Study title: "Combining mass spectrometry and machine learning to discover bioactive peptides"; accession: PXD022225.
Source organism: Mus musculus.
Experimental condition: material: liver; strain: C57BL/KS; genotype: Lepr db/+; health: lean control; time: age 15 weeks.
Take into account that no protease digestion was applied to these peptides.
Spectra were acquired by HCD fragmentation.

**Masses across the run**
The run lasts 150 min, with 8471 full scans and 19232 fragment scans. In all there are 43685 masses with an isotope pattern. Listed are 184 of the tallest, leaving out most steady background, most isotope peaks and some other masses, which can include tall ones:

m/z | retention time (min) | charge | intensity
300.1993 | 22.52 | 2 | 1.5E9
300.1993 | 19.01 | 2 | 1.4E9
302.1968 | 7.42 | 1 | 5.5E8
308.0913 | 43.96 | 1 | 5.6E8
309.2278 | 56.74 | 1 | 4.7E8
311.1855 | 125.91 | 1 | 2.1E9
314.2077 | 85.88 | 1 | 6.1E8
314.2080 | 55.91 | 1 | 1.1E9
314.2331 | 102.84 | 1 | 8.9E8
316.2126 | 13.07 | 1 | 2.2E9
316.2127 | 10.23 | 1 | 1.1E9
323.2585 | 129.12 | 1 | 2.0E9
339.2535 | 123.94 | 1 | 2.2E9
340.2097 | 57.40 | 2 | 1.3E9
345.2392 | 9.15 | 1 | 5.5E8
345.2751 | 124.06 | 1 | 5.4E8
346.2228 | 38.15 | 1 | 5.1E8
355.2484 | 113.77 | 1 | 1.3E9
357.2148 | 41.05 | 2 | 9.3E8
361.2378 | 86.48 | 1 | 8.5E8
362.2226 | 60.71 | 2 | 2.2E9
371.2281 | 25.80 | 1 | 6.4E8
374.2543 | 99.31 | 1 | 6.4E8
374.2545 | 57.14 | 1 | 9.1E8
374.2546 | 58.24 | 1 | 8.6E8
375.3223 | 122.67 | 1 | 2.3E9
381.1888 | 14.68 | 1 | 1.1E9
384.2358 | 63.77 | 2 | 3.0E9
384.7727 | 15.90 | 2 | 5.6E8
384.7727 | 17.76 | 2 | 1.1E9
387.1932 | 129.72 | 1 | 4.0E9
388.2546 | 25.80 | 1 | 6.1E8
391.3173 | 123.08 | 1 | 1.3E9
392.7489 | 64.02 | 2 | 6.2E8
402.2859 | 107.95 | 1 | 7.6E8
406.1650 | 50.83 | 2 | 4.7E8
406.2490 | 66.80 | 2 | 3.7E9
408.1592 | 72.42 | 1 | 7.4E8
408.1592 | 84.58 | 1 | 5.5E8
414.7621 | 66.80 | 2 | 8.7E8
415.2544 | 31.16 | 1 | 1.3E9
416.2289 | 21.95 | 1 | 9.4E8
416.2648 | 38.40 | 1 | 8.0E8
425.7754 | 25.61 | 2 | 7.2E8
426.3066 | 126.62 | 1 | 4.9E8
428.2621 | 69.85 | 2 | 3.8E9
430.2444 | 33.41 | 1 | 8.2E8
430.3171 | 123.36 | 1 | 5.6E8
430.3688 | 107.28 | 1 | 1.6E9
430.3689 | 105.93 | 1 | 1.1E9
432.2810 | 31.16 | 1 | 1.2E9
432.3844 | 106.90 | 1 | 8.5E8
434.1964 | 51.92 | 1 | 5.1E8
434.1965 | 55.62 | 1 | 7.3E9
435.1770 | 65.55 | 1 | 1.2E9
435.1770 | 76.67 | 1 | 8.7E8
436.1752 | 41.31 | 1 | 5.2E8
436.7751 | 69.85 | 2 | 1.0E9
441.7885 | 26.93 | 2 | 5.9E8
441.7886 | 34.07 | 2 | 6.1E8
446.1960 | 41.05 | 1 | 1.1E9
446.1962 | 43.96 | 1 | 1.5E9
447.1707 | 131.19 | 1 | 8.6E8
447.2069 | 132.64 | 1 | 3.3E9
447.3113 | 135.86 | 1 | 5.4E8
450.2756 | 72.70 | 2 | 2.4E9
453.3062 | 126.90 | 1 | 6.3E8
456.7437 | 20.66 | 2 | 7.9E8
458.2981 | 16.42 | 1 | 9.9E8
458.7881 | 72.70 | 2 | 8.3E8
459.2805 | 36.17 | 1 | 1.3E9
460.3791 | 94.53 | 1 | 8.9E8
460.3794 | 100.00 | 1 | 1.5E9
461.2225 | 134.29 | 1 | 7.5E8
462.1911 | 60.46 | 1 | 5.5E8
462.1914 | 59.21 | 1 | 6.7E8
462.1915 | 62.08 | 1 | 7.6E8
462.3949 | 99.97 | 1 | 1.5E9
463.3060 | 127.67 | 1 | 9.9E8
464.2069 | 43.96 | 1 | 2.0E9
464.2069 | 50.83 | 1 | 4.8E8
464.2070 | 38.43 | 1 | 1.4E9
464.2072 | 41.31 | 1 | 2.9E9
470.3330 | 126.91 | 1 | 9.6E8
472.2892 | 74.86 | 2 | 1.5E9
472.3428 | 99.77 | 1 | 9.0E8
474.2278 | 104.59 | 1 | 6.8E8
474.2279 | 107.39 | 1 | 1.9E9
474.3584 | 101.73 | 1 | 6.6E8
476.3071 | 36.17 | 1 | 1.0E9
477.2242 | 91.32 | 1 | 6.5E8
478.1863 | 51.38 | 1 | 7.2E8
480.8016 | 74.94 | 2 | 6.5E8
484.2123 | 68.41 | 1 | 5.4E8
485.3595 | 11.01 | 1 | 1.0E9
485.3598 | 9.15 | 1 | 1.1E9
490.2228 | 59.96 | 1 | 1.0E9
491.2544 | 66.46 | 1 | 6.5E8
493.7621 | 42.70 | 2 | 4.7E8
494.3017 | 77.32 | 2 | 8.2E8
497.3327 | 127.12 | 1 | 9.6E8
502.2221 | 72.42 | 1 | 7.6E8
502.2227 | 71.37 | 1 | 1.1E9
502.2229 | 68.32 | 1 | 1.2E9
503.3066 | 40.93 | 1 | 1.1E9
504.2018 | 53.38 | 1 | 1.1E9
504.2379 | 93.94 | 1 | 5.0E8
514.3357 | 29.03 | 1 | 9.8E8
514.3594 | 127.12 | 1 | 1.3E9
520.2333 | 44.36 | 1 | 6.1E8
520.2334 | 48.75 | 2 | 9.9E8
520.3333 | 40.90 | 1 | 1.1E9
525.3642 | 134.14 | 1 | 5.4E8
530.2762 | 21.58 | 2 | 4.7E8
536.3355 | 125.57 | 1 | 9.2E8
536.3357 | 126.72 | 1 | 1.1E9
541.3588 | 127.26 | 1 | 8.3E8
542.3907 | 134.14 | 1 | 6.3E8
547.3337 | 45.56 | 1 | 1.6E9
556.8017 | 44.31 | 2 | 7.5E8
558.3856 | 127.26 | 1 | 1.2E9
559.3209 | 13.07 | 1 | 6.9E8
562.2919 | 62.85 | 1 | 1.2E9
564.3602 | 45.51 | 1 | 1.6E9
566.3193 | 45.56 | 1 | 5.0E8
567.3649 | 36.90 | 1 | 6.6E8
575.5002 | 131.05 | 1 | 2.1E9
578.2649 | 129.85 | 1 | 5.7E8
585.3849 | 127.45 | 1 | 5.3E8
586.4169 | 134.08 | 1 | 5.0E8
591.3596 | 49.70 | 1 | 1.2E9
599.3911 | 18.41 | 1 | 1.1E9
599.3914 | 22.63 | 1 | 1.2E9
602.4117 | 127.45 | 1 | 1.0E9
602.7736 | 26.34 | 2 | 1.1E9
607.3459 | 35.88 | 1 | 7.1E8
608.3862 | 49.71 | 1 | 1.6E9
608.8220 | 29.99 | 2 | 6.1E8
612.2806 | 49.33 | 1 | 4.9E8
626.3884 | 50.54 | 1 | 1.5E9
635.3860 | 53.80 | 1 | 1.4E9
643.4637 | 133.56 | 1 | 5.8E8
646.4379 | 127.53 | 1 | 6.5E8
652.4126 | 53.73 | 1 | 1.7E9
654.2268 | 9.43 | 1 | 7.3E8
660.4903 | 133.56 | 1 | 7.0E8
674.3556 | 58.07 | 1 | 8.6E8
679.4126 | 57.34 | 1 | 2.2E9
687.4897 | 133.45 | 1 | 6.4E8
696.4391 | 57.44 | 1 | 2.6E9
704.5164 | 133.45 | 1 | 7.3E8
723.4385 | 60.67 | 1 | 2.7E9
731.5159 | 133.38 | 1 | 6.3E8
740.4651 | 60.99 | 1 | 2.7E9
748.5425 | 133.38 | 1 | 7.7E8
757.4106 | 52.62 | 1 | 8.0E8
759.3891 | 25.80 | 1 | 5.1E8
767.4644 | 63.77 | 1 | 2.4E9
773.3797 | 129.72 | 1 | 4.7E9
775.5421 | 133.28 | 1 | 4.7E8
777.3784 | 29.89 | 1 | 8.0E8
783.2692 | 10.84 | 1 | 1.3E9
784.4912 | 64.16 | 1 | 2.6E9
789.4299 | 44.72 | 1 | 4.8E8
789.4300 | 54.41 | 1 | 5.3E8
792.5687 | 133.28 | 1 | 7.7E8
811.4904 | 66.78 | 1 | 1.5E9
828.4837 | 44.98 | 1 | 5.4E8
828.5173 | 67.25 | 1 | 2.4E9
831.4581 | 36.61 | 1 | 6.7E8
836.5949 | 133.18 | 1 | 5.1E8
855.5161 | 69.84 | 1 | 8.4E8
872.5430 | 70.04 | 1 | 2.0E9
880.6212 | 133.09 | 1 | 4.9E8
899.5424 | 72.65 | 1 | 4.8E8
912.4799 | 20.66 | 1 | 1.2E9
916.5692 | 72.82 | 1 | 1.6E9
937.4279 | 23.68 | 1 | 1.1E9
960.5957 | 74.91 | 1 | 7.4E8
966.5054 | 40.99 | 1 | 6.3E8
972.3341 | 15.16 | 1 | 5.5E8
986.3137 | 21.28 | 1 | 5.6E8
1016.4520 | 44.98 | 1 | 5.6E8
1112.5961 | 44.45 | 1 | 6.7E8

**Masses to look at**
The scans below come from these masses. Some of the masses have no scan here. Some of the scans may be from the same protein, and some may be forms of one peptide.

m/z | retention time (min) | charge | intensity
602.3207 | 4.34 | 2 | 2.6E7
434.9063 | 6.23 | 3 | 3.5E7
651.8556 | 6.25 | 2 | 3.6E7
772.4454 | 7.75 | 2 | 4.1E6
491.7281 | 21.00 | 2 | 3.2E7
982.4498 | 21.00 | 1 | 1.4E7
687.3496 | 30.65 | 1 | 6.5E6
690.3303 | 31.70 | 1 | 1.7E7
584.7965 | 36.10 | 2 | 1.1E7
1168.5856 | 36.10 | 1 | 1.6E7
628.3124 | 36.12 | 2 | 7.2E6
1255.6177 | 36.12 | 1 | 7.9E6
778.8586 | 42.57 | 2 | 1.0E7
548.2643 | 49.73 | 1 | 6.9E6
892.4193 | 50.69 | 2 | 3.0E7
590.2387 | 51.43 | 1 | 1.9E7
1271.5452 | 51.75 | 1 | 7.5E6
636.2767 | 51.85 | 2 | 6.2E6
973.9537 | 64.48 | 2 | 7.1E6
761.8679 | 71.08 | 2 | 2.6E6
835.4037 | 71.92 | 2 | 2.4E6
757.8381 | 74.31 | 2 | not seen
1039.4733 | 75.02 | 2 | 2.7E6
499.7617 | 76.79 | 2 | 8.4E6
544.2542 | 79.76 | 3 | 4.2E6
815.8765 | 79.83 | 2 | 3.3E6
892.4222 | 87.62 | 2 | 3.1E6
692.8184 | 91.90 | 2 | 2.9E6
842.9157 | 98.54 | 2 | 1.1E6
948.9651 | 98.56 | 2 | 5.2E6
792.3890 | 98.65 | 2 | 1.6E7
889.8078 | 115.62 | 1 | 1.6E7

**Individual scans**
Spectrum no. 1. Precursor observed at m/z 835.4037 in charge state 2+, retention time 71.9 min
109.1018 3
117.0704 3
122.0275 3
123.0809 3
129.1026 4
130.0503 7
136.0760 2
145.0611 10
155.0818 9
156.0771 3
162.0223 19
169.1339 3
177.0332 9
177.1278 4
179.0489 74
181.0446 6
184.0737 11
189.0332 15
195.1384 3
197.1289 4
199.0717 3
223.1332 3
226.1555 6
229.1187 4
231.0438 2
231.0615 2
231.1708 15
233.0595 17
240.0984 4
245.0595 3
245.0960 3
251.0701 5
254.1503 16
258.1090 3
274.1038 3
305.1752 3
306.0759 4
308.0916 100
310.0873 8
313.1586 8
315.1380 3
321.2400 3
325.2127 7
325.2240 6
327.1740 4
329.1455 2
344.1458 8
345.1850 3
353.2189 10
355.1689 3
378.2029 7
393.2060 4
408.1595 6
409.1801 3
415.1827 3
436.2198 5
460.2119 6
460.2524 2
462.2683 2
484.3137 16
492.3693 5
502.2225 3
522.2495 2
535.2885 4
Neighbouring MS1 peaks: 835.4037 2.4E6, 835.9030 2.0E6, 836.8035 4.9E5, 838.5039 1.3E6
Call: DDIANSEENPTPGVVI
Estimated probability: 90%
Marked peaks: 231.0615 is b(2) | 231.1708 is y(2) | 344.1458 is b(3) | 415.1827 is b(4) | 484.3137 is y(5)

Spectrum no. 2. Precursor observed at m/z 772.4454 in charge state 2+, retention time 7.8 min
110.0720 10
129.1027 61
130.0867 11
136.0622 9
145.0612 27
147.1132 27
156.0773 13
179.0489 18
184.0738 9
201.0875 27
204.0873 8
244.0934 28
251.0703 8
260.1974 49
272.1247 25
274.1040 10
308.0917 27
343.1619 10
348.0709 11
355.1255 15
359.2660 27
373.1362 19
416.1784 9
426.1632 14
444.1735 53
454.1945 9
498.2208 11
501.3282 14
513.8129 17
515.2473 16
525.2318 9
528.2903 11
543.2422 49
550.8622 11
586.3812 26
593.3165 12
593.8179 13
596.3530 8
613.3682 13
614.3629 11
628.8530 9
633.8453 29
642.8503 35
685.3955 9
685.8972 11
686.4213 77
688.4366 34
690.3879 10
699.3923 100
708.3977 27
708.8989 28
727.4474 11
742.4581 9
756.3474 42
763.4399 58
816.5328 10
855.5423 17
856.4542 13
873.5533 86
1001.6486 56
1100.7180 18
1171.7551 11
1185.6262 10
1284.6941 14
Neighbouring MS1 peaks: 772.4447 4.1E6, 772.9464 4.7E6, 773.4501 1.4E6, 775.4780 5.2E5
Call: GDAEAVKGKGSGKVLK
Estimated probability: 99%
Marked peaks: 129.1027 is y(1)-H2O | 130.0867 is y(1)-NH3 | 145.0612 is a(2) | 147.1132 is y(1) | 201.0875 is int. AE | 244.0934 is b(3) | 260.1974 is y(2) | 272.1247 is int. AEA | 355.1255 is b(4)-H2O | 359.2660 is y(3) | 373.1362 is b(4) | 416.1784 is a(5) | 426.1632 is b(5)-H2O | 444.1735 is b(5) | 501.3282 is y(10)^2 | 515.2473 is a(6) | 525.2318 is b(6)-H2O | 543.2422 is b(6) | 550.8622 is y(11)^2 | 586.3812 is y(12)^2 | 593.3165 is b(13)^2 | 593.8179 is b(13)^2+i | 633.8453 is b(14)-H2O^2 | 642.8503 is b(14)^2 | 686.4213 is y(14)^2 | 688.4366 is y(7) | 690.3879 is b(15)-H2O^2 | 699.3923 is b(15)^2 | 763.4399 is p-H2O^2 | 816.5328 is y(8) | 855.5423 is y(9)-H2O | 856.4542 is b(9) | 873.5533 is y(9) | 1001.6486 is y(10) | 1100.7180 is y(11) | 1171.7551 is y(12) | 1185.6262 is b(13) | 1284.6941 is b(14)

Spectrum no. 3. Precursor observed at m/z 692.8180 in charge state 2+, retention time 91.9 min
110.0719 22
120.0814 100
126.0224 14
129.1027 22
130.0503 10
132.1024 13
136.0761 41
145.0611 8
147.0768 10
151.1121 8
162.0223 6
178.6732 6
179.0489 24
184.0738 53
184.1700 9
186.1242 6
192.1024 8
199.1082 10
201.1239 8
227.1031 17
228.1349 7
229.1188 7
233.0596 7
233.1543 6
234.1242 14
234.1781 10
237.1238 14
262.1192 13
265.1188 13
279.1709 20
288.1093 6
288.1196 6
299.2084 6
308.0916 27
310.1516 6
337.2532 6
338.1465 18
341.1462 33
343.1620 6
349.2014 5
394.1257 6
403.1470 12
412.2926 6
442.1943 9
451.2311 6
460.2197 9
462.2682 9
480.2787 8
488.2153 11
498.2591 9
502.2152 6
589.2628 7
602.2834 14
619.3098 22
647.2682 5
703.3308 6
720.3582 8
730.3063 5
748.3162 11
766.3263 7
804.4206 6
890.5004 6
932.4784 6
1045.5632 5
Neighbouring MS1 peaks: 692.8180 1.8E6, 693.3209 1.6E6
Call: YTGEDVTPENFL
Estimated probability: 90%
Marked peaks: 120.0814 is imm(F) | 132.1024 is y(1) | 136.0761 is imm(Y) | 237.1238 is a(2) | 265.1188 is b(2) | 279.1709 is y(2) | 288.1196 is int. TGE | 341.1462 is int. PEN | 403.1470 is int. TGED | 442.1943 is int. TPEN | 488.2153 is int. PENF | 602.2834 is y(5)-NH3 | 619.3098 is y(5) | 647.2682 is b(6)-H2O | 703.3308 is y(6)-NH3 | 720.3582 is y(6) | 748.3162 is b(7)-H2O | 766.3263 is b(7)

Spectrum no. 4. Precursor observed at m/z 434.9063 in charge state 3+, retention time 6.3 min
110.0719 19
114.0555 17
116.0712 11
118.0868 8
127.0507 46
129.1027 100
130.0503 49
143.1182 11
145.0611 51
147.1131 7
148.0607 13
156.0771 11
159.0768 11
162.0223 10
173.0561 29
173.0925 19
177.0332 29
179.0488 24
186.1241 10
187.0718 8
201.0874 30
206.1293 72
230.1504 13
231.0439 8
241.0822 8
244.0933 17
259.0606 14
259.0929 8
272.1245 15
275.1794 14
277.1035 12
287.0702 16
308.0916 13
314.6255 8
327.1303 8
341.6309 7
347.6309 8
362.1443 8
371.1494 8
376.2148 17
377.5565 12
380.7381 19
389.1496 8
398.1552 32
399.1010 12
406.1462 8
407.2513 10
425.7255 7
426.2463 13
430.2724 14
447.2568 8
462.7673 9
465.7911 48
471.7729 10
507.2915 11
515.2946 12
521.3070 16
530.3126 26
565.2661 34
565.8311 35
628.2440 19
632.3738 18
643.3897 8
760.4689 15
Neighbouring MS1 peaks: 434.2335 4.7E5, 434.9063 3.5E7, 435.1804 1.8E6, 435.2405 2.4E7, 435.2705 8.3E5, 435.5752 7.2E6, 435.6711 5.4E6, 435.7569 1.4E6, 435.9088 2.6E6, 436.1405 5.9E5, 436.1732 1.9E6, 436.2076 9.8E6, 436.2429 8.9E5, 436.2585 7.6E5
Compared with scan 2, the neutral mass is about 241.18 Da lighter. The peaks in common include scan 2's b(3). Moved by the same mass, divided by the ion's charge: scan 2's y(3) to 118.0868 (y(1) here), y(7) to 447.2568 (y(5) here), y(9) to 632.3738 (y(7) here), y(10) to 760.4689 (y(8) here), y(10)^2 to 380.7381 (y(8)^2 here).
Call: GDAEAVKGKGSGKV
Estimated probability: 99%
Marked peaks: 118.0868 is y(1) | 145.0611 is a(2) | 173.0561 is b(2) | 244.0933 is b(3) | 272.1245 is int. AEA | 377.5565 is y(12)^3 | 380.7381 is y(8)^2 | 430.2724 is y(9)^2 | 447.2568 is y(5) | 465.7911 is y(10)^2 | 521.3070 is y(11)-H2O^2 | 530.3126 is y(11)^2 | 565.8311 is y(12)^2 | 632.3738 is y(7) | 760.4689 is y(8)

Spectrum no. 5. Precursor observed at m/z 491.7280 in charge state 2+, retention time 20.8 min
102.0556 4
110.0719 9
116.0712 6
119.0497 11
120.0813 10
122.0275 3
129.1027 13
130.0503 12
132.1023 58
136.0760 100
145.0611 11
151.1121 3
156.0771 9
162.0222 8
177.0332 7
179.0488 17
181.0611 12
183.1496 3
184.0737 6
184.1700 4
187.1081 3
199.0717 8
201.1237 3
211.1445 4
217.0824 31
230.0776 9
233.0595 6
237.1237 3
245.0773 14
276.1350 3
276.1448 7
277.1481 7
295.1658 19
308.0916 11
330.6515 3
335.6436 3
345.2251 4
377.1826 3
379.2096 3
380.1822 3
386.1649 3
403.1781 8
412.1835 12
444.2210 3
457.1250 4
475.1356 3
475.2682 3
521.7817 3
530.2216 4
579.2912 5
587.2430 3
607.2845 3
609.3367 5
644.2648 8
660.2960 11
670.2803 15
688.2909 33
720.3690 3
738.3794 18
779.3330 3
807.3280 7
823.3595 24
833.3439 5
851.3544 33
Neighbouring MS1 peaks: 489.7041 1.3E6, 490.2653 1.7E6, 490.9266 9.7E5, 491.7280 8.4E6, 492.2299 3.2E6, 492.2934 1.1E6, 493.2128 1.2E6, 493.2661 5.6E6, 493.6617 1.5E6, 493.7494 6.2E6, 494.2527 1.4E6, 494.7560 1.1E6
Call: DEERGTYL
Estimated probability: 90%
Marked peaks: 102.0556 is imm(E) | 132.1023 is y(1) | 136.0760 is imm(Y) | 217.0824 is a(2) | 245.0773 is b(2) | 295.1658 is y(2) | 335.6436 is b(6)-H2O^2 | 444.2210 is int. ERGT | 530.2216 is b(4) | 587.2430 is b(5) | 609.3367 is y(5) | 660.2960 is a(6) | 670.2803 is b(6)-H2O | 688.2909 is b(6) | 720.3690 is y(6)-H2O | 738.3794 is y(6) | 823.3595 is a(7) | 833.3439 is b(7)-H2O | 851.3544 is b(7)

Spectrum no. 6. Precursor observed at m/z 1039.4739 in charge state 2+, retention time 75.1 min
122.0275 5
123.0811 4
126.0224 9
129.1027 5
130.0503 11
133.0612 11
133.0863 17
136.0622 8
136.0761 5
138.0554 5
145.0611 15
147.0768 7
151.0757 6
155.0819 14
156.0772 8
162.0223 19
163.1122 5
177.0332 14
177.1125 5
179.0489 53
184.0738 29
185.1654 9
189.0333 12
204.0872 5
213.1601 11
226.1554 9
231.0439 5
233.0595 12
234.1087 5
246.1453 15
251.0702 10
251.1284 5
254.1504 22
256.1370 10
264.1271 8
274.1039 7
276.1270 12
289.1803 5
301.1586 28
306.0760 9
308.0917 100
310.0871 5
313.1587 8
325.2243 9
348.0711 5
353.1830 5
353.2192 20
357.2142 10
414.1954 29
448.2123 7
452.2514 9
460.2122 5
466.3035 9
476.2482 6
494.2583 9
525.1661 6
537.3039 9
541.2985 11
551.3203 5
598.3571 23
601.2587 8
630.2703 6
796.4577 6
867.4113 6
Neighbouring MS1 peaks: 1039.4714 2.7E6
Call: MYDDIANSEENPTPGVVIN
Estimated probability: 90%
Marked peaks: 133.0612 is y(1) | 136.0761 is imm(Y) | 246.1453 is y(2) | 525.1661 is b(4) | 598.3571 is y(6) | 796.4577 is y(8)

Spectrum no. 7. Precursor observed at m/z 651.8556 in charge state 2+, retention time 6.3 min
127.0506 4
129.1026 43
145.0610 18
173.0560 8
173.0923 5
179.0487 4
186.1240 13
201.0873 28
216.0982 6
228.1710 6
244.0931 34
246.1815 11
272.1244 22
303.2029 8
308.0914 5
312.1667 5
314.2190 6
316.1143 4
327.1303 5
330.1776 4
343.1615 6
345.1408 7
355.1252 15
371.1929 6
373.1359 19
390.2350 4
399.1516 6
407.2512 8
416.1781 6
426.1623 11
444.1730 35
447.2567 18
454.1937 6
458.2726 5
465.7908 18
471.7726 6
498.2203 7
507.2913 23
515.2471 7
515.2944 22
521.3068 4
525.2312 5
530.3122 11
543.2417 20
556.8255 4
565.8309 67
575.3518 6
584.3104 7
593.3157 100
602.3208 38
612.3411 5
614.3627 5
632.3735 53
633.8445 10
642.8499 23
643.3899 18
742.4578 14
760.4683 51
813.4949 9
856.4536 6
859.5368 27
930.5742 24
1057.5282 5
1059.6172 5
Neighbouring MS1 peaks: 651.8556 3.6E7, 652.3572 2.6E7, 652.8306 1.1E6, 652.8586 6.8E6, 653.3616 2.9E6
The same neutral mass as scan 4, at another charge and at about the same time. The peaks in common include scan 4's b(2), b(3), y(5), y(7), y(8), y(10)^2, y(11)^2 and y(12)^2.
Call: GDAEAVKGKGSGKV
Estimated probability: 99%
Marked peaks: 145.0610 is a(2) | 173.0560 is b(2) | 173.0923 is int. AE-CO | 186.1240 is int. KG | 201.0873 is int. AE | 216.0982 is a(3) | 228.1710 is y(2)-H2O | 244.0931 is b(3) | 246.1815 is y(2) | 272.1244 is int. AEA | 303.2029 is y(3) | 314.2190 is int. KGK | 316.1143 is int. DAE | 330.1776 is int. GKGS | 345.1408 is a(4) | 355.1252 is b(4)-H2O | 371.1929 is int. AEAV | 373.1359 is b(4) | 390.2350 is y(4) | 416.1781 is a(5) | 426.1623 is b(5)-H2O | 444.1730 is b(5) | 447.2567 is y(5) | 465.7908 is y(10)^2 | 515.2471 is a(6) | 521.3068 is y(11)-H2O^2 | 525.2312 is b(6)-H2O | 530.3122 is y(11)^2 | 543.2417 is b(6) | 556.8255 is y(12)-H2O^2 | 565.8309 is y(12)^2 | 575.3518 is y(6) | 584.3104 is b(13)-H2O^2 | 593.3157 is b(13)^2 | 614.3627 is y(7)-H2O | 632.3735 is y(7) | 642.8499 is p-H2O^2 | 742.4578 is y(8)-H2O | 760.4683 is y(8) | 856.4536 is b(9) | 859.5368 is y(9) | 930.5742 is y(10) | 1057.5282 is b(12) | 1059.6172 is y(11)

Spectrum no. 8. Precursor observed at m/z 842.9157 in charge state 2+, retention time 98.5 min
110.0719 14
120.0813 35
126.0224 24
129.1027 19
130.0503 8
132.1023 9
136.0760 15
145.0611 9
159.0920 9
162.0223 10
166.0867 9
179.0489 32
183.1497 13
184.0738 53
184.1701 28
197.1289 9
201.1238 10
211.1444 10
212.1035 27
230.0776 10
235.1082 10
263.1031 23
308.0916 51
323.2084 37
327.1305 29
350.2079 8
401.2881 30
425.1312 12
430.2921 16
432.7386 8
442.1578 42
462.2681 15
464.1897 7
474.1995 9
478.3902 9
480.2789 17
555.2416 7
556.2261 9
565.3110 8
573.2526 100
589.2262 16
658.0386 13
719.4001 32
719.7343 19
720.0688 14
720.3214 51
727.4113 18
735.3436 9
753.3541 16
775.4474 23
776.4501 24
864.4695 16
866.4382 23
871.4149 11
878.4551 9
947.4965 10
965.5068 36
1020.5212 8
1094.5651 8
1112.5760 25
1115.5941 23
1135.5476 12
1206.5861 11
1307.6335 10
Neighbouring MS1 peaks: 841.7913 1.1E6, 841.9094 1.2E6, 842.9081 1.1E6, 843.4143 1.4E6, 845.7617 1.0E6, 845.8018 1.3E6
Call: TDHGATGILVFPNDDL
Estimated probability: 90%
Marked peaks: 110.0719 is imm(H) | 120.0813 is imm(F) | 132.1023 is y(1) | 327.1305 is int. PND | 442.1578 is int. PNDD | 464.1897 is b(5)-H2O | 474.1995 is int. FPND | 555.2416 is y(5)-H2O | 556.2261 is y(5)-NH3 | 573.2526 is y(5) | 720.3214 is y(6) | 735.3436 is b(8)-H2O | 753.3541 is b(8) | 866.4382 is b(9) | 947.4965 is b(10)-H2O | 965.5068 is b(10) | 1094.5651 is b(11)-H2O | 1112.5760 is b(11)

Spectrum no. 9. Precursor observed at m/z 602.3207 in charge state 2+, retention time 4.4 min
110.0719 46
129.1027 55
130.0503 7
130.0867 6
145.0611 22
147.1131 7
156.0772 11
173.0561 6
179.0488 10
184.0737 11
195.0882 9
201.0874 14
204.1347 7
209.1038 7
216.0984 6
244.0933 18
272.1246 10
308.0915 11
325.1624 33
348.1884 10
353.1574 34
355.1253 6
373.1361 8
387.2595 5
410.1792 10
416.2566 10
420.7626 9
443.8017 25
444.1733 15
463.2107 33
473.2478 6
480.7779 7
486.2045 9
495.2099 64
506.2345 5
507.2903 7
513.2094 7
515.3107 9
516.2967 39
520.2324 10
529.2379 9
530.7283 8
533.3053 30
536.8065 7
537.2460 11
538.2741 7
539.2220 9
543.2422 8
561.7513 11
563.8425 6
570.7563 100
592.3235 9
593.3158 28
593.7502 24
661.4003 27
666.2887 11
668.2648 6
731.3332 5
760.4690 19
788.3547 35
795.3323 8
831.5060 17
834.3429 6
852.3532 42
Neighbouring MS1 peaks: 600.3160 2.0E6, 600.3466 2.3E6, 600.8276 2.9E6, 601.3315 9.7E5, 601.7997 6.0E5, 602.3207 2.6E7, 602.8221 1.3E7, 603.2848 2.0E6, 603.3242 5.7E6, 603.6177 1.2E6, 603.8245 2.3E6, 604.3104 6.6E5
Against scan 7, this peptide measures about 99.07 Da lighter. Shared peaks include scan 7's b(2), b(3), b(4), b(5) and b(6). Shifted by that mass: scan 7's y(2) to 147.1131 (y(1) here), y(3) to 204.1347 (y(2) here), y(5) to 348.1884 (y(4) here), y(7) to 533.3053 (y(6) here), y(8) to 661.4003 (y(7) here).
Call: GDAEAVKGKGSGK
Estimated probability: 99%
Marked peaks: 129.1027 is y(1)-H2O | 130.0867 is y(1)-NH3 | 145.0611 is a(2) | 147.1131 is y(1) | 173.0561 is b(2) | 204.1347 is y(2) | 216.0984 is a(3) | 244.0933 is b(3) | 272.1246 is int. AEA | 348.1884 is y(4) | 355.1253 is b(4)-H2O | 373.1361 is b(4) | 416.2566 is y(9)^2 | 444.1733 is b(5) | 480.7779 is y(10)^2 | 507.2903 is y(11)-H2O^2 | 516.2967 is y(11)^2 | 533.3053 is y(6) | 543.2422 is b(6) | 593.3158 is p-H2O^2 | 661.4003 is y(7) | 760.4690 is y(8) | 831.5060 is y(9)

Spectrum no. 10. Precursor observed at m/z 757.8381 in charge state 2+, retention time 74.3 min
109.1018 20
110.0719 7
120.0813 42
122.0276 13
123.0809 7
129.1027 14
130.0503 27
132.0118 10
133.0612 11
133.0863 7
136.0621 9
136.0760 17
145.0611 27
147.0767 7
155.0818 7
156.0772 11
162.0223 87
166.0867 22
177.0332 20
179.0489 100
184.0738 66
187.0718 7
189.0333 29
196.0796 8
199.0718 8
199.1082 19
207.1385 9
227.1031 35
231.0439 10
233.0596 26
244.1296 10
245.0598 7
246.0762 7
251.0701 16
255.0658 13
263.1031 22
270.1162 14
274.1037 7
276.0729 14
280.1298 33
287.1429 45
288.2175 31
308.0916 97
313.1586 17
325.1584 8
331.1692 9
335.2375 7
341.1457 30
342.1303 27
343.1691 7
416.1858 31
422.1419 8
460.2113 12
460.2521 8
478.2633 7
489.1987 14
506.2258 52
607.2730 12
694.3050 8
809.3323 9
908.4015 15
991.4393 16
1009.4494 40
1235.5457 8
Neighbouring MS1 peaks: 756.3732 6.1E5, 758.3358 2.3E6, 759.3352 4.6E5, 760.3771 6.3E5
Call: KDYTGEDVTPENF
Estimated probability: 99%
Marked peaks: 120.0813 is imm(F) | 136.0760 is imm(Y) | 166.0867 is y(1) | 227.1031 is b(2)-NH3 | 244.1296 is b(2) | 263.1031 is y(2)-NH3 | 280.1298 is y(2) | 341.1457 is int. PEN | 489.1987 is y(4)-NH3 | 506.2258 is y(4) | 607.2730 is y(5) | 694.3050 is b(6) | 809.3323 is b(7) | 908.4015 is b(8) | 991.4393 is b(9)-H2O | 1009.4494 is b(9) | 1235.5457 is b(11)

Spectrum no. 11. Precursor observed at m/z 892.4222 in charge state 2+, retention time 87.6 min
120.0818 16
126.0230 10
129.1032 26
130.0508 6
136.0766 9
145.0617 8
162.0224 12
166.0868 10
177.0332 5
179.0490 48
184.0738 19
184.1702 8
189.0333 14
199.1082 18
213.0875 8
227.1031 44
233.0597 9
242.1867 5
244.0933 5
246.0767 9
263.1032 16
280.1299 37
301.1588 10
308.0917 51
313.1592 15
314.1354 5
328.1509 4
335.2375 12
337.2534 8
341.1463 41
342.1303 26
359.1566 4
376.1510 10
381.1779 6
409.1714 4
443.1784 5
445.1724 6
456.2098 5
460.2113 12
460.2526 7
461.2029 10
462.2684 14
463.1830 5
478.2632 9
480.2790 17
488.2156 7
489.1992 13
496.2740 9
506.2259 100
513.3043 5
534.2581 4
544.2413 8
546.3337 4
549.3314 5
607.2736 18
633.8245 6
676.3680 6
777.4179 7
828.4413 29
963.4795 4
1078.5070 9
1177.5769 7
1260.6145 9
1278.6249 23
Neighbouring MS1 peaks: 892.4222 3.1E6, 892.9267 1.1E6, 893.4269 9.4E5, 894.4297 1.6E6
Compared with scan 10, the neutral mass is about 269.17 Da heavier. Shared peaks include that scan's y(1), y(2), y(4) and y(5). Moved by the same mass: that scan's b(2) to 513.3043 (b(5) here), b(6) to 963.4795 (b(9) here), b(7) to 1078.5070 (b(10) here), b(8) to 1177.5769 (b(11) here), b(9) to 1278.6249 (b(12) here).
Call: GVLKDYTGEDVTPENF
Estimated probability: 99%
Marked peaks: 120.0818 is imm(F) | 129.1032 is a(2) | 136.0766 is imm(Y) | 166.0868 is y(1) | 242.1867 is a(3) | 263.1032 is y(2)-NH3 | 280.1299 is y(2) | 328.1509 is int. TPE | 341.1463 is int. PEN | 409.1714 is y(3) | 488.2156 is y(4)-H2O | 489.1992 is y(4)-NH3 | 496.2740 is b(5)-NH3 | 506.2259 is y(4) | 513.3043 is b(5) | 607.2736 is y(5) | 676.3680 is b(6) | 777.4179 is b(7) | 963.4795 is b(9) | 1078.5070 is b(10) | 1177.5769 is b(11) | 1260.6145 is b(12)-H2O | 1278.6249 is b(12)

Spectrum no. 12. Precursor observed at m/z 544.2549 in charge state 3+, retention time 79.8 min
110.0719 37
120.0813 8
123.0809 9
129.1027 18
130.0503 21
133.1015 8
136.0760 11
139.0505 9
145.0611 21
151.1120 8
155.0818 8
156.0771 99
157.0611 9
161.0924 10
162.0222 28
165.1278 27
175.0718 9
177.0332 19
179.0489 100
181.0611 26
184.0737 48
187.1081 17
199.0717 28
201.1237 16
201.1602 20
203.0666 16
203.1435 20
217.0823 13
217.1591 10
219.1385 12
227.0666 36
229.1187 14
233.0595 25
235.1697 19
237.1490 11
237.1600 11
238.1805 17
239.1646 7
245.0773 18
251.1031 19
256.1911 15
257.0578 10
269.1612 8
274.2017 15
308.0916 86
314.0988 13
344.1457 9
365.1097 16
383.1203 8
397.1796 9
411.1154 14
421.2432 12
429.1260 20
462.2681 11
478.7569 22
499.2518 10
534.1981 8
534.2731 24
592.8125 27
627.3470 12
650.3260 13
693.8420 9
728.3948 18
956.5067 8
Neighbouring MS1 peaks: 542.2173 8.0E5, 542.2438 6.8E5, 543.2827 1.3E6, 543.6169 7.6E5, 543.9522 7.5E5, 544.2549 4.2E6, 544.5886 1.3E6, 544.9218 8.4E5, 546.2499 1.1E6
Call: EDSDVEDLTKETLH
Estimated probability: 99%
Marked peaks: 110.0719 is imm(H) | 156.0771 is y(1) | 217.0823 is a(2) | 227.0666 is b(2)-H2O | 245.0773 is b(2) | 269.1612 is y(2) | 314.0988 is b(3)-H2O | 344.1457 is int. DVE | 421.2432 is y(7)^2 | 429.1260 is b(4)-H2O | 478.7569 is y(8)^2 | 499.2518 is y(4) | 534.2731 is y(9)-H2O^2 | 592.8125 is y(10)^2 | 627.3470 is y(5) | 650.3260 is y(11)^2 | 693.8420 is y(12)^2 | 728.3948 is y(6) | 956.5067 is y(8)

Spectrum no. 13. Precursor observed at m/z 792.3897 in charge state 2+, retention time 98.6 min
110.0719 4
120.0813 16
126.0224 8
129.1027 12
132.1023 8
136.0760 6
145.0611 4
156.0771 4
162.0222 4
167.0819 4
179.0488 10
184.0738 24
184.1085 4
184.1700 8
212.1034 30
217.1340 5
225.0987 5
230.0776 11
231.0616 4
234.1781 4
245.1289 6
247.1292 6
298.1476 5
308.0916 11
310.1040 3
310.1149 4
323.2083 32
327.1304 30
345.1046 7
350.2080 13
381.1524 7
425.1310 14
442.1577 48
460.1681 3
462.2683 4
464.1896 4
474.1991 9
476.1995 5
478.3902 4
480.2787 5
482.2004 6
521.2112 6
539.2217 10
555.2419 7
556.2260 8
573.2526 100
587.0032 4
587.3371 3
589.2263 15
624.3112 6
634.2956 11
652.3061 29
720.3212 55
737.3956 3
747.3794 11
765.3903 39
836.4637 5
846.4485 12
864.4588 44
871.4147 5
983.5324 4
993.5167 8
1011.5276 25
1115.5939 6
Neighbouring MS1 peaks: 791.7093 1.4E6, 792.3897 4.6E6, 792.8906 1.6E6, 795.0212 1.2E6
Relative to scan 8, the neutral mass is about 101.05 Da lighter. Shared peaks include that scan's y(1), y(5) and y(6). Shifted by that mass: that scan's b(8) to 652.3061 (b(7) here), b(9) to 765.3903 (b(8) here), b(10) to 864.4588 (b(9) here), b(11) to 1011.5276 (b(10) here).
Call: DHGATGILVFPNDDL
Estimated probability: 99%
Marked peaks: 110.0719 is imm(H) | 120.0813 is imm(F) | 132.1023 is y(1) | 184.1085 is int. PN-CO | 212.1034 is int. PN | 217.1340 is int. FP-CO | 225.0987 is a(2) | 230.0776 is int. ND | 231.0616 is int. DD | 245.1289 is int. FP | 247.1292 is y(2) | 310.1149 is b(3) | 327.1304 is int. PND | 345.1046 is int. NDD | 381.1524 is b(4) | 442.1577 is int. PNDD | 464.1896 is b(5)-H2O | 474.1991 is int. FPND | 476.1995 is y(4) | 482.2004 is b(5) | 521.2112 is b(6)-H2O | 539.2217 is b(6) | 555.2419 is y(5)-H2O | 556.2260 is y(5)-NH3 | 573.2526 is y(5) | 624.3112 is a(7) | 634.2956 is b(7)-H2O | 652.3061 is b(7) | 720.3212 is y(6) | 737.3956 is a(8) | 747.3794 is b(8)-H2O | 765.3903 is b(8) | 836.4637 is a(9) | 846.4485 is b(9)-H2O | 864.4588 is b(9) | 983.5324 is a(10) | 993.5167 is b(10)-H2O | 1011.5276 is b(10)

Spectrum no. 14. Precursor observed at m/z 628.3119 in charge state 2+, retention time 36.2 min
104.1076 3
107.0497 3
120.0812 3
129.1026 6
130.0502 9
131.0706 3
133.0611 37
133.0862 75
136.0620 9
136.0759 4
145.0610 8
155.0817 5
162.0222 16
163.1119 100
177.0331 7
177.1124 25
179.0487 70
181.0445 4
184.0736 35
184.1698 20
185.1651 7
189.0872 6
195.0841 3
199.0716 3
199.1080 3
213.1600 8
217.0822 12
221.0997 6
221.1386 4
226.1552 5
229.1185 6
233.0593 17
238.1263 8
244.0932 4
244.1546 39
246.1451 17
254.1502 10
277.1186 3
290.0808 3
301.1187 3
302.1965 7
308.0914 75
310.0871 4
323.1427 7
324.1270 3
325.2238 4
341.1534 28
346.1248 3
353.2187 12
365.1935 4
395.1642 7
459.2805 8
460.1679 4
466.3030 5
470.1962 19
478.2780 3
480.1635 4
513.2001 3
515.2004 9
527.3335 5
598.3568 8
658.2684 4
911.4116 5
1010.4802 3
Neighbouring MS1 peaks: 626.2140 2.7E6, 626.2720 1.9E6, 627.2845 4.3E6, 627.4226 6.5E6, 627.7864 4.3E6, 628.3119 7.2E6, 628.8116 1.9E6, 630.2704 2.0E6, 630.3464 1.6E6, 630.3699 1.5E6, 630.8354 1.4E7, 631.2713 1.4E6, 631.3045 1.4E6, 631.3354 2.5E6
Relative to scan 6, the neutral mass is about 822.32 Da lighter. The peaks in common include scan 6's y(1), y(2) and y(6).
Call: SEENPTPGVVIN
Estimated probability: 90%
Marked peaks: 133.0611 is y(1) | 189.0872 is a(2) | 199.0716 is b(2)-H2O | 217.0822 is b(2) | 229.1185 is y(2)-NH3 | 246.1451 is y(2) | 346.1248 is b(3) | 460.1679 is b(4) | 598.3568 is y(6) | 658.2684 is b(6) | 911.4116 is b(9) | 1010.4802 is b(10)

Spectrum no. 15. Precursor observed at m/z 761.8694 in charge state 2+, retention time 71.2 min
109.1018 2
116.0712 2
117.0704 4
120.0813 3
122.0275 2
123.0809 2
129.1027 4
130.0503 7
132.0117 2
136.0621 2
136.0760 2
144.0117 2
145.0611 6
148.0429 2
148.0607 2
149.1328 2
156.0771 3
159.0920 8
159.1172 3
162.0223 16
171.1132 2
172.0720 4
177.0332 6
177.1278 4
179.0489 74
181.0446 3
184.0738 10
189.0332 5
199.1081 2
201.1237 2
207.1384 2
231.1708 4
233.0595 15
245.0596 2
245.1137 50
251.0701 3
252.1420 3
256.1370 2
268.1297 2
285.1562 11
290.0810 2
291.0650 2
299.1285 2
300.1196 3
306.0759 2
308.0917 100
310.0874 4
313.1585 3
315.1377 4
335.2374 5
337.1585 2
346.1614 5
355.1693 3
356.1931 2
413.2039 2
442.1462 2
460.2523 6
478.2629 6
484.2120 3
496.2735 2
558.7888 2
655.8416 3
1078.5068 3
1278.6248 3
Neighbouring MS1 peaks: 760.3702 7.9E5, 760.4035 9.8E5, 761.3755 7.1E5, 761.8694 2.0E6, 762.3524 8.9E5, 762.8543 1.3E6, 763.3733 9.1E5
Against scan 11, this peptide measures about 261.11 Da lighter. Shared peaks include that scan's b(10) and b(12). Moved by the same mass: that scan's y(3) to 148.0607 (y(1) here), y(4) to 245.1137 (y(2) here), y(5) to 346.1614 (y(3) here).
Call: GVLKDYTGEDVTPE
Estimated probability: 90%
Marked peaks: 129.1027 is a(2) | 130.0503 is y(1)-H2O | 136.0760 is imm(Y) | 148.0607 is y(1) | 245.1137 is y(2) | 346.1614 is y(3) | 496.2735 is b(5)-NH3 | 1078.5068 is b(10) | 1278.6248 is b(12)

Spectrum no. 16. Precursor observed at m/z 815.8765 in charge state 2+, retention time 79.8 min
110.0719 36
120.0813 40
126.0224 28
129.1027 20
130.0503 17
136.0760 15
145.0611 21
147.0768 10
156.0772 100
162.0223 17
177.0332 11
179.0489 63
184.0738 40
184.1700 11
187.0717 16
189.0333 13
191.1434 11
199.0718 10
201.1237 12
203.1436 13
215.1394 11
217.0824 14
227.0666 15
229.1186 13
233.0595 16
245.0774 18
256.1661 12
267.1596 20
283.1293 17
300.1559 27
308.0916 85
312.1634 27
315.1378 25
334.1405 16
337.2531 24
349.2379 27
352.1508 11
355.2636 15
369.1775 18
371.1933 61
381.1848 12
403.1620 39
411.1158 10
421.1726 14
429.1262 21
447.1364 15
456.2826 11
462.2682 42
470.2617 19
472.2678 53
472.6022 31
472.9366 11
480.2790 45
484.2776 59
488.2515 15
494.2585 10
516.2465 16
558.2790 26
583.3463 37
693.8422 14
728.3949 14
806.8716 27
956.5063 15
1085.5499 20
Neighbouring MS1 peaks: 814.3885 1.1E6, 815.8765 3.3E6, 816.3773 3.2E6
The same neutral mass as scan 12, at another charge and at about the same time. Recurring here: that scan's b(2), y(1), y(6), y(8) and y(12)^2.
Call: EDSDVEDLTKETLH
Estimated probability: 90%
Marked peaks: 110.0719 is imm(H) | 156.0772 is y(1) | 217.0824 is a(2) | 227.0666 is b(2)-H2O | 245.0774 is b(2) | 429.1262 is b(4)-H2O | 447.1364 is b(4) | 693.8422 is y(12)^2 | 728.3949 is y(6) | 806.8716 is p-H2O^2 | 956.5063 is y(8) | 1085.5499 is y(9)

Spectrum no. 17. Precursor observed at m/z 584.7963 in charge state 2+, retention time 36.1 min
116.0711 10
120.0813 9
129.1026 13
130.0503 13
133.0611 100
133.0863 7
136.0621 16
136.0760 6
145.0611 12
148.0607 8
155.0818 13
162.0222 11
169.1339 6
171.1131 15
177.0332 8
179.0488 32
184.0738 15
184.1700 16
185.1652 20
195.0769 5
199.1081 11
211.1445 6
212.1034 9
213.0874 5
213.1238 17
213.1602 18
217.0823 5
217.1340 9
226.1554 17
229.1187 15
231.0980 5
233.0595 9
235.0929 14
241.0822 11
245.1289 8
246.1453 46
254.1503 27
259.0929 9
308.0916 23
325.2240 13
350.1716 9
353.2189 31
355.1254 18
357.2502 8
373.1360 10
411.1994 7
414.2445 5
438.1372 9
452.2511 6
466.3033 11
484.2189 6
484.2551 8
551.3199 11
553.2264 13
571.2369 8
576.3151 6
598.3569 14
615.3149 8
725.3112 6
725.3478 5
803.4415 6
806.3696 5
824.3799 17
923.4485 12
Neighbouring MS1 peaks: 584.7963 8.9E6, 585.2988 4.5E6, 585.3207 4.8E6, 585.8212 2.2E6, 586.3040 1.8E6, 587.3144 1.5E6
Relative to scan 14, the neutral mass is about 87.03 Da lighter. The peaks in common include that scan's y(1), y(2) and y(6). Shifted by that mass: scan 14's b(3) to 259.0929 (b(2) here), b(4) to 373.1360 (b(3) here), b(6) to 571.2369 (b(5) here), b(9) to 824.3799 (b(8) here), b(10) to 923.4485 (b(9) here).
Call: EENPTPGVVIN
Estimated probability: 99%
Marked peaks: 133.0611 is y(1) | 229.1187 is y(2)-NH3 | 231.0980 is a(2) | 241.0822 is b(2)-H2O | 246.1453 is y(2) | 254.1503 is int. PGV | 259.0929 is b(2) | 353.2189 is int. PGVV | 355.1254 is b(3)-H2O | 373.1360 is b(3) | 452.2511 is int. PTPGV | 466.3033 is int. PGVVI | 551.3199 is int. PTPGVV | 553.2264 is b(5)-H2O | 571.2369 is b(5) | 598.3569 is y(6) | 725.3112 is b(7) | 806.3696 is b(8)-H2O | 824.3799 is b(8) | 923.4485 is b(9)

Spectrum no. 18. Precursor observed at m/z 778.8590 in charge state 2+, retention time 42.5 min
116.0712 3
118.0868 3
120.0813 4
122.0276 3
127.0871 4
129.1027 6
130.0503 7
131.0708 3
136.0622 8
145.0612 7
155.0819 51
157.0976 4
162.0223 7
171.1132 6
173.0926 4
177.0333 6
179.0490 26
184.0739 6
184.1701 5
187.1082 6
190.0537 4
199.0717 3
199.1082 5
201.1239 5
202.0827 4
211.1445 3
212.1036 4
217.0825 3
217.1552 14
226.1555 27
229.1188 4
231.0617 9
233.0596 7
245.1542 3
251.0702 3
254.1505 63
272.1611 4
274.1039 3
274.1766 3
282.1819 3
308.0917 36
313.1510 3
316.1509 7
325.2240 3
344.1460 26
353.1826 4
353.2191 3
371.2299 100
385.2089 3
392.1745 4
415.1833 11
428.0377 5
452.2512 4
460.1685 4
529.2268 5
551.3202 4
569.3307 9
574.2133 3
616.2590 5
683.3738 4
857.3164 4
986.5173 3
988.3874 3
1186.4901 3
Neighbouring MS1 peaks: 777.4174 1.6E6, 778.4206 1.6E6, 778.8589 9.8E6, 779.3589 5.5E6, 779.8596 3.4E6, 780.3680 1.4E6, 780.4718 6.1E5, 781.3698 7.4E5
Compared with scan 1, this peptide measures about 113.09 Da lighter. Shared peaks include scan 1's b(2), b(3) and b(4). Moved by the same mass: that scan's y(5) to 371.2299 (y(4) here).
Call: DDIANSEENPTPGVV
Estimated probability: 99%
Marked peaks: 118.0868 is y(1) | 217.1552 is y(2) | 231.0617 is b(2) | 254.1505 is int. PGV | 274.1766 is y(3) | 313.1510 is int. NPT | 316.1509 is a(3) | 344.1460 is b(3) | 353.1826 is int. PTPG | 353.2191 is y(4)-H2O | 371.2299 is y(4) | 415.1833 is b(4) | 452.2512 is int. PTPGV | 460.1685 is int. NSEE | 529.2268 is b(5) | 551.3202 is y(6)-H2O | 569.3307 is y(6) | 616.2590 is b(6) | 683.3738 is y(7) | 857.3164 is b(8)-NH3 | 988.3874 is b(9) | 1186.4901 is b(11)

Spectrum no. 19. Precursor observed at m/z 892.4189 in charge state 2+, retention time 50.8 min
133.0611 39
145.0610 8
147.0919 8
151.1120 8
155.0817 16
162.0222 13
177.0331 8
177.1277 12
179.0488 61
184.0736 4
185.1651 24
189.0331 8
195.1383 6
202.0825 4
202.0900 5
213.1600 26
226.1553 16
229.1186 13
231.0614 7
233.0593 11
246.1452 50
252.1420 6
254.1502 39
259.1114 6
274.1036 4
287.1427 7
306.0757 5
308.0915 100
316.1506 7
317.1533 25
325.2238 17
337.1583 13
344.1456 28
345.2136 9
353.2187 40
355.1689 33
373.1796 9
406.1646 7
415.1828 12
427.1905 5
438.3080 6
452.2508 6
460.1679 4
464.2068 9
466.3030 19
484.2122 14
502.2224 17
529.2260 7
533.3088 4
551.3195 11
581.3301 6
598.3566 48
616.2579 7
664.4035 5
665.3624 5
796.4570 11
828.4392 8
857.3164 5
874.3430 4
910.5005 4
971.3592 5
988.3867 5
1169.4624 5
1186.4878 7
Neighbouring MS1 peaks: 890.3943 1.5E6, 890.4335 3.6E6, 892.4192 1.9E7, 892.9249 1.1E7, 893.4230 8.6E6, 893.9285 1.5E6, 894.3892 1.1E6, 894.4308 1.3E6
Against scan 1, the neutral mass is about 114.03 Da heavier. Recurring here: scan 1's b(2), b(3) and b(4). Moved by the same mass: that scan's y(5) to 598.3566 (y(6) here).
Call: DDIANSEENPTPGVVIN
Estimated probability: 99%
Marked peaks: 133.0611 is y(1) | 229.1186 is y(2)-NH3 | 231.0614 is b(2) | 246.1452 is y(2) | 254.1502 is int. PGV | 316.1506 is a(3) | 344.1456 is b(3) | 345.2136 is y(3) | 353.2187 is int. PGVV | 415.1828 is b(4) | 452.2508 is int. PTPGV | 460.1679 is int. NSEE | 466.3030 is int. PGVVI | 529.2260 is b(5) | 551.3195 is int. PTPGVV | 581.3301 is y(6)-NH3 | 598.3566 is y(6) | 616.2579 is b(6) | 796.4570 is y(8) | 857.3164 is b(8)-NH3 | 874.3430 is b(8) | 910.5005 is y(9) | 971.3592 is b(9)-NH3 | 988.3867 is b(9) | 1169.4624 is b(11)-NH3 | 1186.4878 is b(11)

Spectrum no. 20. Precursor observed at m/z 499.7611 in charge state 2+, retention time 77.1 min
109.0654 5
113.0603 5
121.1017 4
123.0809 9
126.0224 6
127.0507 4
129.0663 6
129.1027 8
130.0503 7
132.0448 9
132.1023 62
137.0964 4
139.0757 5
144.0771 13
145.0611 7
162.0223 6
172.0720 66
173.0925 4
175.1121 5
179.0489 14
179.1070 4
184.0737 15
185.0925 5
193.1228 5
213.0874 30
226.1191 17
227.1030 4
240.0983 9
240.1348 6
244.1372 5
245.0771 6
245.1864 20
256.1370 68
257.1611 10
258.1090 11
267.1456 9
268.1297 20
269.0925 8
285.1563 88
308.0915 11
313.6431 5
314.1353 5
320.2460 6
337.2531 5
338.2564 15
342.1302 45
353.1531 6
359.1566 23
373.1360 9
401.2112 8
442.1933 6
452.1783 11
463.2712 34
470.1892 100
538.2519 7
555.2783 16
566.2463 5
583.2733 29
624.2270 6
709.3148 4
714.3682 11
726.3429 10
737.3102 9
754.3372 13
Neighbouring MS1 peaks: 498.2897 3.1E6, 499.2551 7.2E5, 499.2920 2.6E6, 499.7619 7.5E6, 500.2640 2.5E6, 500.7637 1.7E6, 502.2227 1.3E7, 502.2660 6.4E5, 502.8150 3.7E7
Call: NGIPDEQII
Estimated probability: 80%
Marked peaks: 132.1023 is y(1) | 144.0771 is a(2) | 172.0720 is b(2) | 245.1864 is y(2) | 257.1611 is a(3) | 267.1456 is b(3)-H2O | 268.1297 is b(3)-NH3 | 285.1563 is b(3) | 342.1302 is int. PDE | 373.1360 is int. DEQ | 470.1892 is int. PDEQ | 583.2733 is int. PDEQI | 714.3682 is y(6) | 726.3429 is a(7) | 737.3102 is b(7)-NH3 | 754.3372 is b(7)

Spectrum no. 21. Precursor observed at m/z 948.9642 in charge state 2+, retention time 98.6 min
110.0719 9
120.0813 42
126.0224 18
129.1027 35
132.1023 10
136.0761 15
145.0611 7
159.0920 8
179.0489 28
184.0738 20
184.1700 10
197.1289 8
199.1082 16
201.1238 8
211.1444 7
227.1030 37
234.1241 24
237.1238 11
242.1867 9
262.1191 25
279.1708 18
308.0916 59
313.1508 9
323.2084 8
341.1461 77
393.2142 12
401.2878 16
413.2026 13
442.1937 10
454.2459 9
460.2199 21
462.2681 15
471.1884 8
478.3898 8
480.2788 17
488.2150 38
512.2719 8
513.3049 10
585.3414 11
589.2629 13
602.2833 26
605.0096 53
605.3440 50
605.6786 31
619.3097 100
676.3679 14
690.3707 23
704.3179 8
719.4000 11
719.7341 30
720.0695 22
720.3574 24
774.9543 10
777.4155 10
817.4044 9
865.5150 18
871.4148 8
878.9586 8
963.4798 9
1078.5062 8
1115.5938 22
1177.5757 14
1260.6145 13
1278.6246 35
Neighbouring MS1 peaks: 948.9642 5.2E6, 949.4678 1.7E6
Compared with scan 11, this peptide measures about 113.08 Da heavier. Shared peaks include that scan's b(5), b(6), b(7), b(9), b(10), b(11) and b(12). Shifted by that mass: that scan's y(1) to 279.1708 (y(2) here), y(2) to 393.2142 (y(3) here), y(4) to 619.3097 (y(5) here), y(5) to 720.3574 (y(6) here).
Call: GVLKDYTGEDVTPENFL
Estimated probability: 99%
Marked peaks: 120.0813 is imm(F) | 129.1027 is a(2) | 132.1023 is y(1) | 136.0761 is imm(Y) | 242.1867 is a(3) | 279.1708 is y(2) | 341.1461 is int. PEN | 393.2142 is y(3) | 413.2026 is int. DVTP | 442.1937 is int. TPEN | 488.2150 is int. PENF | 513.3049 is b(5) | 602.2833 is y(5)-NH3 | 619.3097 is y(5) | 676.3679 is b(6) | 720.3574 is y(6) | 777.4155 is b(7) | 817.4044 is b(8)-NH3 | 963.4798 is b(9) | 1078.5062 is b(10) | 1177.5757 is b(11) | 1260.6145 is b(12)-H2O | 1278.6246 is b(12)

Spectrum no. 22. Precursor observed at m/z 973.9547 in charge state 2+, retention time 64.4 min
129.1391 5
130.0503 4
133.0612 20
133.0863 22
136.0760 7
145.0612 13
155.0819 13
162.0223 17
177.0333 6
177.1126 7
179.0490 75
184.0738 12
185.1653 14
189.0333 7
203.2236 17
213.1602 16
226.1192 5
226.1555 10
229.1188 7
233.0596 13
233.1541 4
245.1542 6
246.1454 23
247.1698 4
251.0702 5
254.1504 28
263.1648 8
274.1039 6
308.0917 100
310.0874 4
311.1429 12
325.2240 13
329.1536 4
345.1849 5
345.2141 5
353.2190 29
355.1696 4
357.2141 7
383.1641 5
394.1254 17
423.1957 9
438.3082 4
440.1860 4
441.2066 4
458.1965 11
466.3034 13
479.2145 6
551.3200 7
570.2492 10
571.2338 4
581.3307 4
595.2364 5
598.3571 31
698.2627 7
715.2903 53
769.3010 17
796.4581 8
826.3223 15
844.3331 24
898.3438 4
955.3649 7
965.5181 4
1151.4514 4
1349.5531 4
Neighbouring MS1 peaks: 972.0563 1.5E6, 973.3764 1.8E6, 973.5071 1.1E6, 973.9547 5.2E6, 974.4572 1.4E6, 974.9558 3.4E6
Compared with scan 6, the neutral mass is about 131.04 Da lighter. Shared peaks include that scan's y(1), y(2), y(6) and y(8). Shifted by that mass: scan 6's b(4) to 394.1254 (b(3) here).
Call: YDDIANSEENPTPGVVIN
Estimated probability: 90%
Marked peaks: 133.0612 is y(1) | 136.0760 is imm(Y) | 229.1188 is y(2)-NH3 | 246.1454 is y(2) | 345.2141 is y(3) | 394.1254 is b(3) | 581.3307 is y(6)-NH3 | 598.3571 is y(6) | 796.4581 is y(8) | 1151.4514 is b(10) | 1349.5531 is b(12)

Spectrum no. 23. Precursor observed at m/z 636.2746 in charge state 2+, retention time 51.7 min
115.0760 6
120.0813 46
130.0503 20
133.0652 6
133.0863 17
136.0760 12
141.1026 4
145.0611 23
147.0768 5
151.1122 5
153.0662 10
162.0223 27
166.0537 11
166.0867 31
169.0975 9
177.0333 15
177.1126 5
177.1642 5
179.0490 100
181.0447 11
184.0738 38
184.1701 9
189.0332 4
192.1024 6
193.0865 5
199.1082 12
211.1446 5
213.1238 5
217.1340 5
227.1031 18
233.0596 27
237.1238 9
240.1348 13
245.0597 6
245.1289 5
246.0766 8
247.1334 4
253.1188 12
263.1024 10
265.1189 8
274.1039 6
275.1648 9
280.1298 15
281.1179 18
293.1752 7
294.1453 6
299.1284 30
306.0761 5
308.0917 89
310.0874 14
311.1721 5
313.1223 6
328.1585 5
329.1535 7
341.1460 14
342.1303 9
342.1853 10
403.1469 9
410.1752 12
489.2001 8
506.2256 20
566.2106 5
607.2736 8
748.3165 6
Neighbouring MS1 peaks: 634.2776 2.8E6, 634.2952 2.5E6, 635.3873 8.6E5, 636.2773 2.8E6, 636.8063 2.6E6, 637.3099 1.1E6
Relative to scan 3, this peptide measures about 113.09 Da lighter. The peaks in common include that scan's b(2). Moved by the same mass: scan 3's y(2) to 166.0867 (y(1) here), y(5) to 506.2256 (y(4) here), y(6) to 607.2736 (y(5) here).
Call: YTGEDVTPENF
Estimated probability: 95%
Marked peaks: 120.0813 is imm(F) | 136.0760 is imm(Y) | 166.0867 is y(1) | 237.1238 is a(2) | 263.1024 is y(2)-NH3 | 265.1189 is b(2) | 280.1298 is y(2) | 294.1453 is a(3) | 341.1460 is int. PEN | 403.1469 is int. TGED | 489.2001 is y(4)-NH3 | 506.2256 is y(4) | 566.2106 is b(5) | 607.2736 is y(5) | 748.3165 is b(7)-H2O

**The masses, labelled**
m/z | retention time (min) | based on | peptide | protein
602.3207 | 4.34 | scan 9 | GDAEAVKGKGSGK | Lgmn
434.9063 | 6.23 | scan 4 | GDAEAVKGKGSGKV | Lgmn
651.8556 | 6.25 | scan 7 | GDAEAVKGKGSGKV | Lgmn
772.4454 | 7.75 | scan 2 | GDAEAVKGKGSGKVLK | Lgmn
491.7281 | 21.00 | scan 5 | DEERGTYL | Lgmn
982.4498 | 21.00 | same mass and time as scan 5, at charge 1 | DEERGTYL | Lgmn
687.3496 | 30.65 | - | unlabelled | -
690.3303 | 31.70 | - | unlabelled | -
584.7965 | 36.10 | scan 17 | EENPTPGVVIN | Lgmn
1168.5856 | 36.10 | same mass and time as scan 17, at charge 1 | EENPTPGVVIN | Lgmn
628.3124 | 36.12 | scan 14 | SEENPTPGVVIN | Lgmn
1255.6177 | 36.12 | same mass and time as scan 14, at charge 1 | SEENPTPGVVIN | Lgmn
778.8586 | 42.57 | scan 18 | DDIANSEENPTPGVV | Lgmn
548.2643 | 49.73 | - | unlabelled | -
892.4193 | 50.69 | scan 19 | DDIANSEENPTPGVVIN | Lgmn
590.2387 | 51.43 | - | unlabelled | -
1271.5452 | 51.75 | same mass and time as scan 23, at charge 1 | YTGEDVTPENF | Lgmn
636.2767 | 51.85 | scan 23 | YTGEDVTPENF | Lgmn
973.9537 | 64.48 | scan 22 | YDDIANSEENPTPGVVIN | Lgmn
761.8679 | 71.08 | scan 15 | GVLKDYTGEDVTPE | Lgmn
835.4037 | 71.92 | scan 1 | DDIANSEENPTPGVVI | Lgmn
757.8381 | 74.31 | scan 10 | KDYTGEDVTPENF | Lgmn
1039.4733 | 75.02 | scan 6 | MYDDIANSEENPTPGVVIN | Lgmn
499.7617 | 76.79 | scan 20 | NGIPDEQII (uncertain) | Lgmn, if the peptide is right
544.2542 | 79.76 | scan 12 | EDSDVEDLTKETLH | Lgmn
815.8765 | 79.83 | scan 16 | EDSDVEDLTKETLH | Lgmn
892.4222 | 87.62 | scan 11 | GVLKDYTGEDVTPENF | Lgmn
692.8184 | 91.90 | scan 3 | YTGEDVTPENFL | Lgmn
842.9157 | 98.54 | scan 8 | TDHGATGILVFPNDDL | Lgmn
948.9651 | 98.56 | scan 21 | GVLKDYTGEDVTPENFL | Lgmn
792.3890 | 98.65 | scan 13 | DHGATGILVFPNDDL | Lgmn
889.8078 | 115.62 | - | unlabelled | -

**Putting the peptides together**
- Scans 1, 2, 3, 4, 5, 6, 7, 8, 9, 10, 11, 12, 13, 14, 15, 16, 17, 18, 19, 21, 22 and 23: 20 peptides of Legumain (Lgmn, O89017). These scans cover residues 72-90, 100-116, 121-136, 148-163, 224-231 and 241-254 of its 435 residues. Scan 20 may belong here too.